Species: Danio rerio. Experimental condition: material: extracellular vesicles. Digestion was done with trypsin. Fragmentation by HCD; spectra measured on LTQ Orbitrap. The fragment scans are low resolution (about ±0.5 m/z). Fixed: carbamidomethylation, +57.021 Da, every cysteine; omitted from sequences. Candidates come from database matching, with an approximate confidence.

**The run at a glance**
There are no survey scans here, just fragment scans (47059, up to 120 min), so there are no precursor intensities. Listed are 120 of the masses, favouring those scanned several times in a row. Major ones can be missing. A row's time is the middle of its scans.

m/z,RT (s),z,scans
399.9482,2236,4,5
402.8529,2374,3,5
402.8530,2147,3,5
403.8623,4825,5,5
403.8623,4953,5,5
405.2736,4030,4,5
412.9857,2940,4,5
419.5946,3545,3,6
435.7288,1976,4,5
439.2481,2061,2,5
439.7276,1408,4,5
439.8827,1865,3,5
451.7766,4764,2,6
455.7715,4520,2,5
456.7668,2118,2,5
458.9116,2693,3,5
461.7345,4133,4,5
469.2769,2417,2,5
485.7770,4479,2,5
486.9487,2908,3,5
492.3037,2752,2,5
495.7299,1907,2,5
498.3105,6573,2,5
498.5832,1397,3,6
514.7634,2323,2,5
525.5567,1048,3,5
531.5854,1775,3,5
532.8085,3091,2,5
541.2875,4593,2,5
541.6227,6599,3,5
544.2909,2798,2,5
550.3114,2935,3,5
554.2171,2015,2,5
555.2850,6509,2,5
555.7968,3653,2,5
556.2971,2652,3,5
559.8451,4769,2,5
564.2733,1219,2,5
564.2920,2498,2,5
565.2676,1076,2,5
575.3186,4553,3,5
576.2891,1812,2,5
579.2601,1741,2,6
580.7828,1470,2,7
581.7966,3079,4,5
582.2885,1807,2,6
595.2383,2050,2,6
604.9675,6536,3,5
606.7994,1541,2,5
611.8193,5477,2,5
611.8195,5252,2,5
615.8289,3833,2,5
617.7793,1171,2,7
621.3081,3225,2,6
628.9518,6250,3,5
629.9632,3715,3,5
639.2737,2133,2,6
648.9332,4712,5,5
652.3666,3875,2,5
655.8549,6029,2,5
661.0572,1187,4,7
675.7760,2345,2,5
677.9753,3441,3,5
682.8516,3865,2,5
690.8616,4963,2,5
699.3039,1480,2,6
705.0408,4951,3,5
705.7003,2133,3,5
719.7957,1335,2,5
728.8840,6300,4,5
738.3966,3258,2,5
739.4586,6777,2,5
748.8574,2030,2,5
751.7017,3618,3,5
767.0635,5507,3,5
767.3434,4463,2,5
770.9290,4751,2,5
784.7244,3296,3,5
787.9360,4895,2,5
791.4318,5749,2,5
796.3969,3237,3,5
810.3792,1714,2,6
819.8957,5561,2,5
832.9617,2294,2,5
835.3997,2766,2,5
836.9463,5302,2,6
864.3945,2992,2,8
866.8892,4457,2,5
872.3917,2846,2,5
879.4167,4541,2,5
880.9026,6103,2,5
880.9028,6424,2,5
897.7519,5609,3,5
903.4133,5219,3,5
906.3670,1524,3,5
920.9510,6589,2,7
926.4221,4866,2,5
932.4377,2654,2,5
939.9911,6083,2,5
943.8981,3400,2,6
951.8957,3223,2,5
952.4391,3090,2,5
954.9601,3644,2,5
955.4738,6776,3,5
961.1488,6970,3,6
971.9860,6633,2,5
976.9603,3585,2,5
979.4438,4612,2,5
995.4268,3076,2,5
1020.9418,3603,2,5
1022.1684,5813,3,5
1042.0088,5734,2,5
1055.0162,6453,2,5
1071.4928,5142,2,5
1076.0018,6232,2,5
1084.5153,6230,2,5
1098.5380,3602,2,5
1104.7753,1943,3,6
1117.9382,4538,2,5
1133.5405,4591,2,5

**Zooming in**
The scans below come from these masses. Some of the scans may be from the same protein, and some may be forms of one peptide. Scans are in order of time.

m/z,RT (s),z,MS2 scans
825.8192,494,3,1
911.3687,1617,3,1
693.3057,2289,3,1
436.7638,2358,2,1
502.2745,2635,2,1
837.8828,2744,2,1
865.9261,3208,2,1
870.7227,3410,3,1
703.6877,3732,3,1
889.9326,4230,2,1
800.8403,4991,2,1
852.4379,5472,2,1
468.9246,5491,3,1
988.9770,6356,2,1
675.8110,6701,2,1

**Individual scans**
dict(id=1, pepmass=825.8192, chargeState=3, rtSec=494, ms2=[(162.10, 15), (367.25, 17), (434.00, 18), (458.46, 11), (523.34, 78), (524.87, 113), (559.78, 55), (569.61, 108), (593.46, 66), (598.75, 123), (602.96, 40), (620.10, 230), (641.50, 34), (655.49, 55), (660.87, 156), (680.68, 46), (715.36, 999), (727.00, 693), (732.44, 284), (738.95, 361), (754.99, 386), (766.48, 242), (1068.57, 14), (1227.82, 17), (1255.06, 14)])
Peak annotations: none
Assignment: not identified

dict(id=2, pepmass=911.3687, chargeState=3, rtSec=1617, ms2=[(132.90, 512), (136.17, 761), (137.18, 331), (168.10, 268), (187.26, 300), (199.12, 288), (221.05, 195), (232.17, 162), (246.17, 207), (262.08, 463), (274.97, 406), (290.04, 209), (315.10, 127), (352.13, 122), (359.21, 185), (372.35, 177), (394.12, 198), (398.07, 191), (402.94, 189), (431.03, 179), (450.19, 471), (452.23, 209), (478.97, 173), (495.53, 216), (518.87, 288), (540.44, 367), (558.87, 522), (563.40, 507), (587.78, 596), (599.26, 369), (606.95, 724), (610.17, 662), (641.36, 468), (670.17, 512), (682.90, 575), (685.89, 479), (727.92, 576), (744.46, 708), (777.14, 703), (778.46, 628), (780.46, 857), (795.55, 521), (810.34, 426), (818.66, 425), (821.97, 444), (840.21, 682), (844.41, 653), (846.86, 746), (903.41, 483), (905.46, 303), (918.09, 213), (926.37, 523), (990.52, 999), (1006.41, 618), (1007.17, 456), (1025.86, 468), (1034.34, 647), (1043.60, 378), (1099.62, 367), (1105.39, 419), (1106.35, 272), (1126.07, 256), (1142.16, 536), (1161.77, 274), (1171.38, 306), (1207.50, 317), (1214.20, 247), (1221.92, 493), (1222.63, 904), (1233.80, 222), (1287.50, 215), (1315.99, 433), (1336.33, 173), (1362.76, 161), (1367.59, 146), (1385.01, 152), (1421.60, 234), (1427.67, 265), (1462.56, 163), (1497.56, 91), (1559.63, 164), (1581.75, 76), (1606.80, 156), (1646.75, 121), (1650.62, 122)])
Peak annotations:
246.17 → y(2) +AR
372.35 → y(7)++
903.41 → y(8) +C
452.23 → y(8)++
1105.39 → y(10) +DS
1462.56 → y(13) +TQQ
1559.63 → y(14) +P
780.46 → y(14)++
844.41 → y(15)++ +K
563.40 → y(15)+++
926.37 → y(16)++ +Y
1034.34 → y(18)++ +SE
1142.16 → y(20)++ +SE
1221.92 → y(21)++ +C
290.04 → b(2) +CE
450.19 → b(3) +C
132.90 → a(1)
262.08 → a(2)
990.52 → y(9) or y(17)++
905.46 → precursor-H2O+++
136.17 → immonium Y
1106.35 → y(10) M+1
Assignment: CECSESEYKPTQQDSCSPSPEAR
How sure: 99%
Source protein: Integrin beta (itgb3a, Q3LTM4)

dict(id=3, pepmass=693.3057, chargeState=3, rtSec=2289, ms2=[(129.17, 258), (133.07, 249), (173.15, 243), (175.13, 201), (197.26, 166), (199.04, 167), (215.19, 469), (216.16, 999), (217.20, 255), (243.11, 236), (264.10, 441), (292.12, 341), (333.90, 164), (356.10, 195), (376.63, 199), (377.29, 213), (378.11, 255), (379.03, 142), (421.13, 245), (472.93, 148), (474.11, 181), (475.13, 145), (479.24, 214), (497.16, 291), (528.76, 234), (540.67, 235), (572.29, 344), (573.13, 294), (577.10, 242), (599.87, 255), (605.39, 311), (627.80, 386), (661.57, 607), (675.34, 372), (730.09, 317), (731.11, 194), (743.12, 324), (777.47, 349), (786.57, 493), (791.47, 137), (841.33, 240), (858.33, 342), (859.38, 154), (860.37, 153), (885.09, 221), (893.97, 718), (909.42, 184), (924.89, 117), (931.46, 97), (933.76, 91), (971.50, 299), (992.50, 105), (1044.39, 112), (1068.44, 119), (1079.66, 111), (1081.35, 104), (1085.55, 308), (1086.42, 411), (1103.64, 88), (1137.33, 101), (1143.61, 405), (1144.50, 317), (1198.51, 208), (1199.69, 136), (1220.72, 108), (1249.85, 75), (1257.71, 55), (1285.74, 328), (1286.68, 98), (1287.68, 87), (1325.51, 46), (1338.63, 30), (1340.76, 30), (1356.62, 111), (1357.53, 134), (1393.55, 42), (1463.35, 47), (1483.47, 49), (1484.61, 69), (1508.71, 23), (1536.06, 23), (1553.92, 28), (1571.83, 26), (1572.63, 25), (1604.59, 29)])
Peak annotations:
175.13 → y(1) +R
377.29 → y(3) +SD
858.33 → y(7)
971.50 → y(8) +L
1085.55 → y(9) +N
1198.51 → y(10) +L
599.87 → y(10)++
1285.74 → y(11) +S
1356.62 → y(12) +A
1484.61 → y(13) +Q
743.12 → y(13)++
1571.83 → y(14) +S
786.57 → y(14)++
893.97 → y(16)++ +SQ
292.12 → b(2) +CM
1220.72 → b(11)
1338.63 → y(12)-H2O
1553.92 → y(14)-H2O
885.09 → y(16)-H2O++
133.07 → a(1)
264.10 → a(2)
479.24 → a(4)
497.16 → b(9)++ or y(4)-NH3
859.38 → y(7) M+1
1199.69 → y(10) M+1
1286.68 → y(11) M+1
Assignment: CMSQSQASLNLQDTHSDR
How sure: 99%
Source protein: Amine oxidase (aoc2, A0A8M1N4I9)

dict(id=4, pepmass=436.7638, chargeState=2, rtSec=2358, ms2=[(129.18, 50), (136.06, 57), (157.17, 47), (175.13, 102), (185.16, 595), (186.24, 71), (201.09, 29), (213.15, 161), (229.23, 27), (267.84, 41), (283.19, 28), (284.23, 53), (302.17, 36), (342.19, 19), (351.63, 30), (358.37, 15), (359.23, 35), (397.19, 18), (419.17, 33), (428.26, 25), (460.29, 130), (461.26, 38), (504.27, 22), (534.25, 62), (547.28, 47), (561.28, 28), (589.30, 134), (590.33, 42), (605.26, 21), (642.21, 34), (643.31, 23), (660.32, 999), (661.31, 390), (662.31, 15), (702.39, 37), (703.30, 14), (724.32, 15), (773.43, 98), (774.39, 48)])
Peak annotations:
175.13 → y(1) +R
359.23 → y(3) +LA
460.29 → y(4) +T
589.30 → y(5) +E
660.32 → y(6) +A
773.43 → y(7) +I
213.15 → b(2) +VI
284.23 → b(3) +A
157.17 → y(1)-H2O
342.19 → y(3)-NH3
185.16 → a(2)
461.26 → y(4) M+1
590.33 → y(5) M+1
661.31 → y(6) M+1
774.39 → y(7) M+1
Assignment: VIAETLAR
How sure: 95%
Source protein: BOS complex subunit ncln (ncln, Q6NZ07)

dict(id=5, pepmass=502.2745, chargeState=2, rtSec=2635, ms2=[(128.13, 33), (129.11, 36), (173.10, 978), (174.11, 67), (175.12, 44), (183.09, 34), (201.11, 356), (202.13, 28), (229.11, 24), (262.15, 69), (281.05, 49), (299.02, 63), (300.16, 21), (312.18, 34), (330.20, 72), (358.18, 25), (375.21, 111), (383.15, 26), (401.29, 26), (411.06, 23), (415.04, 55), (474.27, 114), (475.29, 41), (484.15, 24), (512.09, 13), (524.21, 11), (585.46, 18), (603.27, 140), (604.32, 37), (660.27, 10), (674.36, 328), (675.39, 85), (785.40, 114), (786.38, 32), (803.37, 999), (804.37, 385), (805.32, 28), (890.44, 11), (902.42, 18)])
Peak annotations:
175.12 → y(1) +R
262.15 → y(2) +S
375.21 → y(3) +L
474.27 → y(4) +V
603.27 → y(5) +E
674.36 → y(6) +A
803.37 → y(7) +E
902.42 → y(8) +V
201.11 → b(2) +TV
330.20 → b(3) +E
401.29 → b(4) +A
358.18 → y(3)-NH3
785.40 → y(7)-H2O
183.09 → b(2)-H2O
312.18 → b(3)-H2O
383.15 → b(4)-H2O
173.10 → a(2)
475.29 → y(4) M+1
604.32 → y(5) M+1
675.39 → y(6) M+1
804.37 → y(7) M+1
Assignment: TVEAEVLSR
How sure: 99%
Source protein: BOS complex subunit ncln (ncln, Q6NZ07)

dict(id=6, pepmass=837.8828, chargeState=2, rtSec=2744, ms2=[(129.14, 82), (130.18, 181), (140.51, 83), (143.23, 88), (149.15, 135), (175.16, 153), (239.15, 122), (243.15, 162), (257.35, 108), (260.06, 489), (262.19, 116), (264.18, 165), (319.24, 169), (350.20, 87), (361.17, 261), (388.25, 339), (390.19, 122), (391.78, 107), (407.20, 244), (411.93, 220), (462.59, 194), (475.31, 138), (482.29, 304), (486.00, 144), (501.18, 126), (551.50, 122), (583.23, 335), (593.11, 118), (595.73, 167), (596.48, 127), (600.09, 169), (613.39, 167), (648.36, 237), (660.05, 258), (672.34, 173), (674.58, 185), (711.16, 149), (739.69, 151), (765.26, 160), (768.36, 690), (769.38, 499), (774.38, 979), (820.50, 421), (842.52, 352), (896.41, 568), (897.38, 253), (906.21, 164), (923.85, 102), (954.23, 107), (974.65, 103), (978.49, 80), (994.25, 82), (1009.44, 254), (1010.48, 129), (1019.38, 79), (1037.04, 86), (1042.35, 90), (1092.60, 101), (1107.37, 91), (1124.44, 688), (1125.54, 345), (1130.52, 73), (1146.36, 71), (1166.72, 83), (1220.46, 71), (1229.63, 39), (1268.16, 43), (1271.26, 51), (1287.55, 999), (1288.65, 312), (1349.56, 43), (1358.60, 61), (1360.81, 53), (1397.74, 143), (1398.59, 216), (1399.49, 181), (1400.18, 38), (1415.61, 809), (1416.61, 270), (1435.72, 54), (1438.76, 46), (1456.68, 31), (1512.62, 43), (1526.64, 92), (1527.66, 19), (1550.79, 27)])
Peak annotations:
175.16 → y(1) +R
262.19 → y(2) +S
319.24 → y(3) +G
482.29 → y(4) +Y
583.23 → y(5) +T
711.16 → y(6) +Q
768.36 → y(7) +G
896.41 → y(8) +Q
1009.44 → y(9) +L
1124.44 → y(10) +D
1287.55 → y(11) +Y
1415.61 → y(12) +Q
260.06 → b(2) +MQ
388.25 → b(3) +Q
1398.59 → y(12)-NH3
1526.64 → y(13)-NH3
243.15 → b(2)-NH3
897.38 → y(8) M+1
1010.48 → y(9) M+1
1125.54 → y(10) M+1
1288.65 → y(11) M+1
1399.49 → y(12)-NH3 M+1
1416.61 → y(12) M+1
1527.66 → y(13)-NH3 M+1
Assignment: MQQYDLQGQTYGSR
How sure: 99%
Source protein: BOS complex subunit ncln (ncln, Q6NZ07)

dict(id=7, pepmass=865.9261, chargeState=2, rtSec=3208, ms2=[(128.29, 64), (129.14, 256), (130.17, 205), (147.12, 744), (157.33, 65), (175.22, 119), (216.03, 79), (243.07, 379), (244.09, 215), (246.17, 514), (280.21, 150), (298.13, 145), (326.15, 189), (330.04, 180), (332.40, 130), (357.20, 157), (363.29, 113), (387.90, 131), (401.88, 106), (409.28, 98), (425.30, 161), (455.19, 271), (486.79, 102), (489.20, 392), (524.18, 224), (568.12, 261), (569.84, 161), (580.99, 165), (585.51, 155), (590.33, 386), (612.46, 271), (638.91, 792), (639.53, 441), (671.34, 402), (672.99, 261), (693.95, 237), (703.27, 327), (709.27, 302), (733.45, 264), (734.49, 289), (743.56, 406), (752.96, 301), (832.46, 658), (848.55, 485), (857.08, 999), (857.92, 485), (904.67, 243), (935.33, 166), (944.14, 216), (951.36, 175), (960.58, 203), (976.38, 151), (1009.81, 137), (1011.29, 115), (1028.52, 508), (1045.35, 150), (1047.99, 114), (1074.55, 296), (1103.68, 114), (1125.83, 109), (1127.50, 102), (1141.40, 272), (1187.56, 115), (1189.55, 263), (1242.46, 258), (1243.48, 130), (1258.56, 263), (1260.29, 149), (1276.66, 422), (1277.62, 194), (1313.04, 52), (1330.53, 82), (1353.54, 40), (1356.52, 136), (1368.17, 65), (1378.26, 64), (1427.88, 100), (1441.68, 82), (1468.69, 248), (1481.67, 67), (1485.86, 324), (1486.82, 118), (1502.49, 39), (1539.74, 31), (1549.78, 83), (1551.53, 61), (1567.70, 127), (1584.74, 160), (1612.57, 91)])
Peak annotations:
147.12 → y(1) +K
246.17 → y(2) +V
489.20 → y(4) +NE
590.33 → y(5) +T
832.46 → y(7) +EL
960.58 → y(8) +K
1074.55 → y(9) +N
1189.55 → y(10) +D
1276.66 → y(11) +S
638.91 → y(11)++
326.15 → b(3) +[Gln->pyro-Glu]-QTL
455.19 → b(4) +E
1028.52 → b(9)
1141.40 → b(10) +L
1242.46 → b(11) +T
1356.52 → b(12) +N
1485.86 → b(13) +E
743.56 → b(13)++
1584.74 → b(14) +V
129.14 → y(1)-H2O
357.20 → y(3)-H2O
524.18 → b(5)-H2O
1468.69 → b(13)-NH3
1567.70 → b(14)-NH3
298.13 → a(3)
703.27 → y(6) or y(12)++
857.08 → precursor-H2O++
1243.48 → b(11) M+1
1277.62 → y(11) M+1
1486.82 → b(13) M+1
Assignment: [Gln->pyro-Glu]-QTLESDNKELTNEVK
How sure: 99%
Source protein: Myosin-10 isoform X1 (myh10, A0A8M3BA62)

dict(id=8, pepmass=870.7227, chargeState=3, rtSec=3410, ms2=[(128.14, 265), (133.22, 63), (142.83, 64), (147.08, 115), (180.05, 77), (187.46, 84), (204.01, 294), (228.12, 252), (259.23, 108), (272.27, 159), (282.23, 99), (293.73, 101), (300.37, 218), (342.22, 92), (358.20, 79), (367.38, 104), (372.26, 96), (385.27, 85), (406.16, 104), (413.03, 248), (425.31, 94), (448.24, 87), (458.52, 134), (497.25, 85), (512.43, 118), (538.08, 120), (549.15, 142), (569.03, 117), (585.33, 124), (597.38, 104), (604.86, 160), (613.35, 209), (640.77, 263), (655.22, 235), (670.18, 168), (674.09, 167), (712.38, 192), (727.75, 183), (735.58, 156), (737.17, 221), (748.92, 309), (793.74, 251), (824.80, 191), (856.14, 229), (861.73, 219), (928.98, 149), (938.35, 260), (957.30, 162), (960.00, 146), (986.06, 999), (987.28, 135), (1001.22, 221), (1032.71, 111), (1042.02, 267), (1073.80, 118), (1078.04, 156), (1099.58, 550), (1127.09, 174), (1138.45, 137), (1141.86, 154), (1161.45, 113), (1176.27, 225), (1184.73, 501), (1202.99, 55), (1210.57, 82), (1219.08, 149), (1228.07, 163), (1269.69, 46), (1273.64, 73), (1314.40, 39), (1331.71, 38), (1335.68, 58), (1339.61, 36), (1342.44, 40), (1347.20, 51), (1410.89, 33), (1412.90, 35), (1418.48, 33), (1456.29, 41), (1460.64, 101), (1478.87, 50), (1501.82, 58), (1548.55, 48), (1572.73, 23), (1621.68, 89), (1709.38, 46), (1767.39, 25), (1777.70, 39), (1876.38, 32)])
Peak annotations:
147.08 → y(1) +K
425.31 → y(3) +YD
1138.45 → y(9)
1621.68 → y(13)
986.06 → y(16)++ +PHD
1099.58 → y(18)++ +VQ
1184.73 → y(20)++ +GI
1228.07 → y(21)++ +S
512.43 → b(5)
1335.68 → b(12)
737.17 → b(13)++ +H
793.74 → b(14)++ +I
1418.48 → y(11)-NH3
1219.08 → y(21)-H2O++
282.23 → b(3)-H2O
128.14 → a(1)
272.27 → a(3)
385.27 → a(4)
Assignment: [Acetyl]-LSGIVQPHDGECHINDQNEYDK
How sure: 90%
Source protein: Integrin beta (itgb3a, Q3LTM4)

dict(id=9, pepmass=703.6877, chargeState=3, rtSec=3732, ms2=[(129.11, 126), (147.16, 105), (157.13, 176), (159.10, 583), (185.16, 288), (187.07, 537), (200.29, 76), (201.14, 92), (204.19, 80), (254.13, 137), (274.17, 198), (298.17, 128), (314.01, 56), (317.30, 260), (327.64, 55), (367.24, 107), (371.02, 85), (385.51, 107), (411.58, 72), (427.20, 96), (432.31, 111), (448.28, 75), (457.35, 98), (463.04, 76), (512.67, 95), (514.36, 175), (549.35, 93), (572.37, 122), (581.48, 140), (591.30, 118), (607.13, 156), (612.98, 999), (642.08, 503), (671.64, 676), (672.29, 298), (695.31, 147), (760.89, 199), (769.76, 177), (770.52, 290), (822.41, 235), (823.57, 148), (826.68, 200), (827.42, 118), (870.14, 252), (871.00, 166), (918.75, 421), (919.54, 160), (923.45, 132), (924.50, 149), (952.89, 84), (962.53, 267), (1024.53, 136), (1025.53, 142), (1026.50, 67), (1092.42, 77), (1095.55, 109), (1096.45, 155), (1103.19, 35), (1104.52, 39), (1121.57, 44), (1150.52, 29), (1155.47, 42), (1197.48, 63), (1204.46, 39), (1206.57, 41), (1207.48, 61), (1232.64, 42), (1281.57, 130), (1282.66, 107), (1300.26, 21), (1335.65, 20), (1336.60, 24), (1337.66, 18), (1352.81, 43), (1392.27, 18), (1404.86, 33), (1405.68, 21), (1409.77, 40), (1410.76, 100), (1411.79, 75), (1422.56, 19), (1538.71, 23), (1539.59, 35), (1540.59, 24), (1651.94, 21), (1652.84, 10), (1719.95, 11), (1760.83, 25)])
Peak annotations:
147.16 → y(1) +K
204.19 → y(2) +G
317.30 → y(3) +L
432.31 → y(4) +D
822.41 → y(8)
923.45 → y(9) +T
1024.53 → y(10) +T
1095.55 → y(11) +A
612.98 → y(12)++ +E
1281.57 → y(13) +G
1352.81 → y(14) +A
1409.77 → y(15) +G
1538.71 → y(16) +E
769.76 → y(16)++
1651.94 → y(17) +L
826.68 → y(17)++
870.14 → y(18)++ +S
918.75 → y(19)++ +P
187.07 → b(2) +SV
274.17 → b(3) +S
371.02 → b(4) +P
129.11 → y(1)-H2O
514.36 → y(5)-NH3
1206.57 → y(12)-H2O
1335.65 → y(14)-NH3
760.89 → y(16)-H2O++
159.10 → a(2)
823.57 → y(8) M+1
1282.66 → y(13) M+1
1652.84 → y(17) M+1
Assignment: SVSPSLEGAGEATTGPHVDLGK
How sure: 99%
Source protein: BOS complex subunit ncln (ncln, Q6NZ07)

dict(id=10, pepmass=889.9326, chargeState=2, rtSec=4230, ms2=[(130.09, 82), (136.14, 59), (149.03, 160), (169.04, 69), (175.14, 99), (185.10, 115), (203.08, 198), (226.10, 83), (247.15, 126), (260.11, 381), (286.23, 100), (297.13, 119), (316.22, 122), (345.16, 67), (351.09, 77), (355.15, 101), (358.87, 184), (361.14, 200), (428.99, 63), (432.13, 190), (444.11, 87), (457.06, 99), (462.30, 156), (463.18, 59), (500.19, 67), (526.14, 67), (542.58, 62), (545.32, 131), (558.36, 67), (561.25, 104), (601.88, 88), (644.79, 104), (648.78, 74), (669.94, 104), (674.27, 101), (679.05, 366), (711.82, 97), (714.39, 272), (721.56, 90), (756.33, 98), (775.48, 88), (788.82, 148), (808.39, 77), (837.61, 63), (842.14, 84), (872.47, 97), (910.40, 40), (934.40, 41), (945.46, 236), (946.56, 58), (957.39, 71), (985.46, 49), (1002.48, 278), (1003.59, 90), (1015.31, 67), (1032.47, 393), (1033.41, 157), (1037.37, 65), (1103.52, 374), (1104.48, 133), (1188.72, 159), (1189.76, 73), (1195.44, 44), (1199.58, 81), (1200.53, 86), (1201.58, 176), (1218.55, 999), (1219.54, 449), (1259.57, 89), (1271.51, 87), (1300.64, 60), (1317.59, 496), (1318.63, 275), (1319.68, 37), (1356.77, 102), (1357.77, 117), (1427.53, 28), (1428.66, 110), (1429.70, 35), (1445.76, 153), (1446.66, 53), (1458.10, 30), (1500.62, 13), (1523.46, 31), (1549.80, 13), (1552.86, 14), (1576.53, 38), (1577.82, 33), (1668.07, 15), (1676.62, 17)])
Peak annotations:
361.14 → y(3) +GER
432.13 → y(4) +A
545.32 → y(5) +L
674.27 → y(6) +E
775.48 → y(7) +T
1002.48 → y(9) +LN
1103.52 → y(10) +T
1218.55 → y(11) +D
1317.59 → y(12) +V
1445.76 → y(13) +Q
788.82 → y(14)++ +M
203.08 → b(2) +TT
462.30 → b(4) +MQ
561.25 → b(5) +V
985.46 → y(9)-NH3
1200.53 → y(11)-H2O
1201.58 → y(11)-NH3
1300.64 → y(12)-NH3
1427.53 → y(13)-H2O
1428.66 → y(13)-NH3
714.39 → y(13)-H2O++
185.10 → b(2)-H2O
316.22 → b(3)-H2O
444.11 → b(4)-H2O
175.14 → y(1) or a(2)
872.47 → b(8)-H2O or y(8)-NH3
463.18 → b(4) M+1
1003.59 → y(9) M+1
1104.48 → y(10) M+1
1219.54 → y(11) M+1
1318.63 → y(12) M+1
1429.70 → y(13)-NH3 M+1
1446.66 → y(13) M+1
Assignment: TTMQVDTLNTELAGER
How sure: 99%
Source protein: Myosin-10 isoform X1 (myh10, A0A8M3BA62)

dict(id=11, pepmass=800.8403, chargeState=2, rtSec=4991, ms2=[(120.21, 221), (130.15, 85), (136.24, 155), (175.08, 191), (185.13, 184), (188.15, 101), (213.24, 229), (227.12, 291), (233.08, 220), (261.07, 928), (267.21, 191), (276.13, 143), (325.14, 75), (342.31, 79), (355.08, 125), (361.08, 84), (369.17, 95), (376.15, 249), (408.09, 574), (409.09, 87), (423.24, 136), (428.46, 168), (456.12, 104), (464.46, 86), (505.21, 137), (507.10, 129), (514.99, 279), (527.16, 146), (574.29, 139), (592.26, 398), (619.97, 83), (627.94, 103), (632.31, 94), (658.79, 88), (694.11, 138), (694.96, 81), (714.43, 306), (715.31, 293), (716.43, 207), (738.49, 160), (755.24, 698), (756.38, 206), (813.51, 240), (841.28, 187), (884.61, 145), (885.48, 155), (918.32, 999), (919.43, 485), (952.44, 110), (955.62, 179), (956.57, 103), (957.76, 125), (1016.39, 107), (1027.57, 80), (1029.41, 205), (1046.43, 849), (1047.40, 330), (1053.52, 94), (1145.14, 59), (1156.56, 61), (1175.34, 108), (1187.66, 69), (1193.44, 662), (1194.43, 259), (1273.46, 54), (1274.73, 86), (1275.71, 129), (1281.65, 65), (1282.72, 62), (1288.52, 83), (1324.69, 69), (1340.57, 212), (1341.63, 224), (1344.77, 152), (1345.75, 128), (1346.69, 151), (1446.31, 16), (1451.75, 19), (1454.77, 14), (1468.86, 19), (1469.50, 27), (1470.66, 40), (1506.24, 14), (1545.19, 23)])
Peak annotations:
175.08 → y(1) +R
376.15 → y(3) +SN
505.21 → y(4) +E
592.26 → y(5) +S
755.24 → y(6) +Y
918.32 → y(7) +Y
1046.43 → y(8) +Q
1193.44 → y(9) +F
1340.57 → y(10) +F
1469.50 → y(11) +E
261.07 → b(2) +ME
408.09 → b(3) +F
574.29 → y(5)-H2O
1029.41 → y(8)-NH3
233.08 → a(2)
527.16 → a(4)
409.09 → b(3) M+1
756.38 → y(6) M+1
919.43 → y(7) M+1
1047.40 → y(8) M+1
1194.43 → y(9) M+1
Assignment: MEFFQYYSESNR
How sure: 99%
Source protein: Equilibrative nucleoside transporter 1a (slc29a1a, Q4V9F6)

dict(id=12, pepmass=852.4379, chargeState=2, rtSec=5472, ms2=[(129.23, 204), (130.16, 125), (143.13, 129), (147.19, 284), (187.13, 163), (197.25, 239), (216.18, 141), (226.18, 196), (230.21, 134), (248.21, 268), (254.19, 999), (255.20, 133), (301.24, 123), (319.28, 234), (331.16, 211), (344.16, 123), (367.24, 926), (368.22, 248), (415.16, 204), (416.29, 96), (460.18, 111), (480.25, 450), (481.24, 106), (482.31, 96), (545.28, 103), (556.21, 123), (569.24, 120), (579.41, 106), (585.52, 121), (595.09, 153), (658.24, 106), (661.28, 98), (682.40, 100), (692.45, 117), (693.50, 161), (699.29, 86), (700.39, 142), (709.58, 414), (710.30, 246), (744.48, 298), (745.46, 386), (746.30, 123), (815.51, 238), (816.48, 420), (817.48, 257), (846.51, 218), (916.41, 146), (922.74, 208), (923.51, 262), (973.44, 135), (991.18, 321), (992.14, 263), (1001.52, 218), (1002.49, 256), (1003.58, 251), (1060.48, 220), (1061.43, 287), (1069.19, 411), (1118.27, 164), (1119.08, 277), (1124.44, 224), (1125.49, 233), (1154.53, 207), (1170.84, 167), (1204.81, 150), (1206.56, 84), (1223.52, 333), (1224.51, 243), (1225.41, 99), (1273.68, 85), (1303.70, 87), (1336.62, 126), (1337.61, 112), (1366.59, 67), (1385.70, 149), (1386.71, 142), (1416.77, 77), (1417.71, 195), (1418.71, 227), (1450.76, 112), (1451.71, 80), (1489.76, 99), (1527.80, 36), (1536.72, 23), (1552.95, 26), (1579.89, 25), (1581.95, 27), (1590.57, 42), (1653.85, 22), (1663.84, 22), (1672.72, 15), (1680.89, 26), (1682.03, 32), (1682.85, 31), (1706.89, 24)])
Peak annotations: none
Assignment: unidentified

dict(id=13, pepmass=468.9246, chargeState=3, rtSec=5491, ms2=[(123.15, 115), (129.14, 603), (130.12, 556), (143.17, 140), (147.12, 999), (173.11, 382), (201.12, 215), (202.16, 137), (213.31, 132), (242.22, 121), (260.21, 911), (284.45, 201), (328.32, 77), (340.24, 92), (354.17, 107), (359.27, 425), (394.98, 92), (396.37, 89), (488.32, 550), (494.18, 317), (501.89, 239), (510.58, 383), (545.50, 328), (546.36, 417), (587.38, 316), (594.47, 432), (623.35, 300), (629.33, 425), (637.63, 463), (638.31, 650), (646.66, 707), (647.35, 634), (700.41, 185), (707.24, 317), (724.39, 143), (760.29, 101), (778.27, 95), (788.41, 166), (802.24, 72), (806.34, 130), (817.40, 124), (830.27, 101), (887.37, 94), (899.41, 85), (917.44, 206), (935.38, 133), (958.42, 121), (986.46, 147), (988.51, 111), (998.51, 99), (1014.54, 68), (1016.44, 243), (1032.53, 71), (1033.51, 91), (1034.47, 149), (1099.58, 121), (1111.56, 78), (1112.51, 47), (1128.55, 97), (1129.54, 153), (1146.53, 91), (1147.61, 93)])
Peak annotations: none
Assignment: unassigned

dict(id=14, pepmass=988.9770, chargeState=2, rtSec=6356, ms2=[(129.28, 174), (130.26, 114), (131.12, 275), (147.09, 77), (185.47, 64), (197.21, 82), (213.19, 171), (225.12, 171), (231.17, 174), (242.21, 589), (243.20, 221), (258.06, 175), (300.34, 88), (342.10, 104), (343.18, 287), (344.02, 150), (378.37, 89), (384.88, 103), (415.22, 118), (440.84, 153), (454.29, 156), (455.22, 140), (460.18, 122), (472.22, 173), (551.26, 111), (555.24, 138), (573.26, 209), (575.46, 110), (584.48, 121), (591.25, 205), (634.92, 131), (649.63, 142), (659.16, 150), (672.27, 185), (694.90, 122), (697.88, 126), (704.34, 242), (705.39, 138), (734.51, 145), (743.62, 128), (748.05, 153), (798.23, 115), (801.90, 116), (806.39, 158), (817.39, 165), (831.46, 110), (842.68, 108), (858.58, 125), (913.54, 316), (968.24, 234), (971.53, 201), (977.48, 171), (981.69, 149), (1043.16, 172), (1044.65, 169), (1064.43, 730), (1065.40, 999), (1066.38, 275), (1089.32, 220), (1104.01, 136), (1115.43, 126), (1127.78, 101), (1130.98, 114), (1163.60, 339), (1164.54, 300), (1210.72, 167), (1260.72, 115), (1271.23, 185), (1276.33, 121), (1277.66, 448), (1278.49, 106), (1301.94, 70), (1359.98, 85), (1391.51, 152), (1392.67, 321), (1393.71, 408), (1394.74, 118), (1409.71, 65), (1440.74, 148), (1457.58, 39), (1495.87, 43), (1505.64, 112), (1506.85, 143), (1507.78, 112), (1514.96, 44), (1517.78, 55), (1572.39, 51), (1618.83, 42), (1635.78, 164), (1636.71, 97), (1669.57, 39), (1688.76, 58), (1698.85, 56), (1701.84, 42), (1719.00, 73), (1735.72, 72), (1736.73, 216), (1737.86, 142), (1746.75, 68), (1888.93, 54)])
Peak annotations:
147.09 → y(1) +K
591.25 → y(5)
704.34 → y(6) +L
817.39 → y(7) +L
977.48 → y(8) +C
1064.43 → y(9) +S
1163.60 → y(10) +V
1277.66 → y(11) +N
1392.67 → y(12) +D
1505.64 → y(13) +L
1735.72 → y(15) +TE
242.21 → b(2) +IQ
343.18 → b(3) +T
472.22 → b(4) +E
913.54 → b(8)
1701.84 → b(15)
225.12 → b(2)-NH3
454.29 → b(4)-H2O
573.26 → y(5)-H2O or y(10)-H2O++
705.39 → y(6) M+1
1164.54 → y(10) M+1
1278.49 → y(11) M+1
Assignment: IQTELDNVSCLLEDAEK
How sure: 99%
Source protein: Myosin-10 isoform X1 (myh10, A0A8M3BA62)

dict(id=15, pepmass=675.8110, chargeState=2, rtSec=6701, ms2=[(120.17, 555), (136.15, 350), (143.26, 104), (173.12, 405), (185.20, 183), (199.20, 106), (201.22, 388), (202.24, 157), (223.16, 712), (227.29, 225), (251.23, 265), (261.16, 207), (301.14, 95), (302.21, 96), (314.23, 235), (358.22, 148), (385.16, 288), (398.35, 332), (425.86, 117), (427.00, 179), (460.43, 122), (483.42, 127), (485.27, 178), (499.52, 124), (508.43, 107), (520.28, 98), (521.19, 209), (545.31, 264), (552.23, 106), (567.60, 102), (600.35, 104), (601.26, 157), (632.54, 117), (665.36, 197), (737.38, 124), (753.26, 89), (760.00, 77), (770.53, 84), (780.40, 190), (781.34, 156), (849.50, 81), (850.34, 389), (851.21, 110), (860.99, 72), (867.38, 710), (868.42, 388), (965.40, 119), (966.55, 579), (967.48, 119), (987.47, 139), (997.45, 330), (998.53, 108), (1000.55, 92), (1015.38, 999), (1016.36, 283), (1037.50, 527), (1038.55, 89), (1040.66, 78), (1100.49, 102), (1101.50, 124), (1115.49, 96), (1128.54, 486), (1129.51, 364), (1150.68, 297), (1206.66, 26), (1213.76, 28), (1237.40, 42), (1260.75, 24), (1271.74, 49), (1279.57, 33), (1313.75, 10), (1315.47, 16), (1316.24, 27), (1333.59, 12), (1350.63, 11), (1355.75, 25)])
Peak annotations:
223.16 → y(2) +FG
483.42 → y(4) +FL
301.14 → b(2) +YH
358.22 → b(3) +G
521.19 → b(4) +Y
1015.38 → b(8)
508.43 → b(8)++
1128.54 → b(9) +L
600.35 → b(5)-H2O
850.34 → b(7)-H2O
997.45 → b(8)-H2O
987.47 → a(8)
120.17 → immonium F
851.21 → b(7)-H2O M+1
998.53 → b(8)-H2O M+1
1016.36 → b(8) M+1
1129.51 → b(9) M+1
Assignment: YHGYPYSFLFG
How sure: 99%
Source protein: Dolichyl-diphosphooligosaccharide--protein glycosyltransferase subunit MAGT1 (magt1, Q7ZV50)

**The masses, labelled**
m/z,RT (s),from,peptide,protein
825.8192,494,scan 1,unknown,-
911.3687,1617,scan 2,CECSESEYKPTQQDSCSPSPEAR,itgb3a
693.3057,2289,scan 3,CMSQSQASLNLQDTHSDR,aoc2
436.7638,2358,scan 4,VIAETLAR,ncln
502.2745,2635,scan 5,TVEAEVLSR,ncln
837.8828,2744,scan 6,MQQYDLQGQTYGSR,ncln
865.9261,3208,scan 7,[Gln->pyro-Glu]-QTLESDNKELTNEVK,myh10
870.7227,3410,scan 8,[Acetyl]-LSGIVQPHDGECHINDQNEYDK,itgb3a
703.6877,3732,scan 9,SVSPSLEGAGEATTGPHVDLGK,ncln
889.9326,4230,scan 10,TTMQVDTLNTELAGER,myh10
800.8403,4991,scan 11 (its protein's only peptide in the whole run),MEFFQYYSESNR,slc29a1a (rests on one peptide)
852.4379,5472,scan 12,unknown,-
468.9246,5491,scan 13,unknown,-
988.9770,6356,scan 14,IQTELDNVSCLLEDAEK,myh10
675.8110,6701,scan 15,YHGYPYSFLFG,magt1

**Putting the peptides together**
- Scans 2 and 8: 2 peptides of Integrin beta (itgb3a, Q3LTM4). These scans cover residues 285-306 and 494-516 of its 785 residues.
- Scans 4, 5, 6 and 9: 4 peptides of BOS complex subunit ncln (ncln, Q6NZ07). These scans cover residues 44-57, 67-75, 397-418 and 425-432 of its 572 residues.
- Scans 7, 10 and 14: 3 peptides of Myosin-10 isoform X1 (myh10, A0A8M3BA62). These scans cover residues 1268-1282, 1326-1342 and 1803-1818 of its 2014 residues.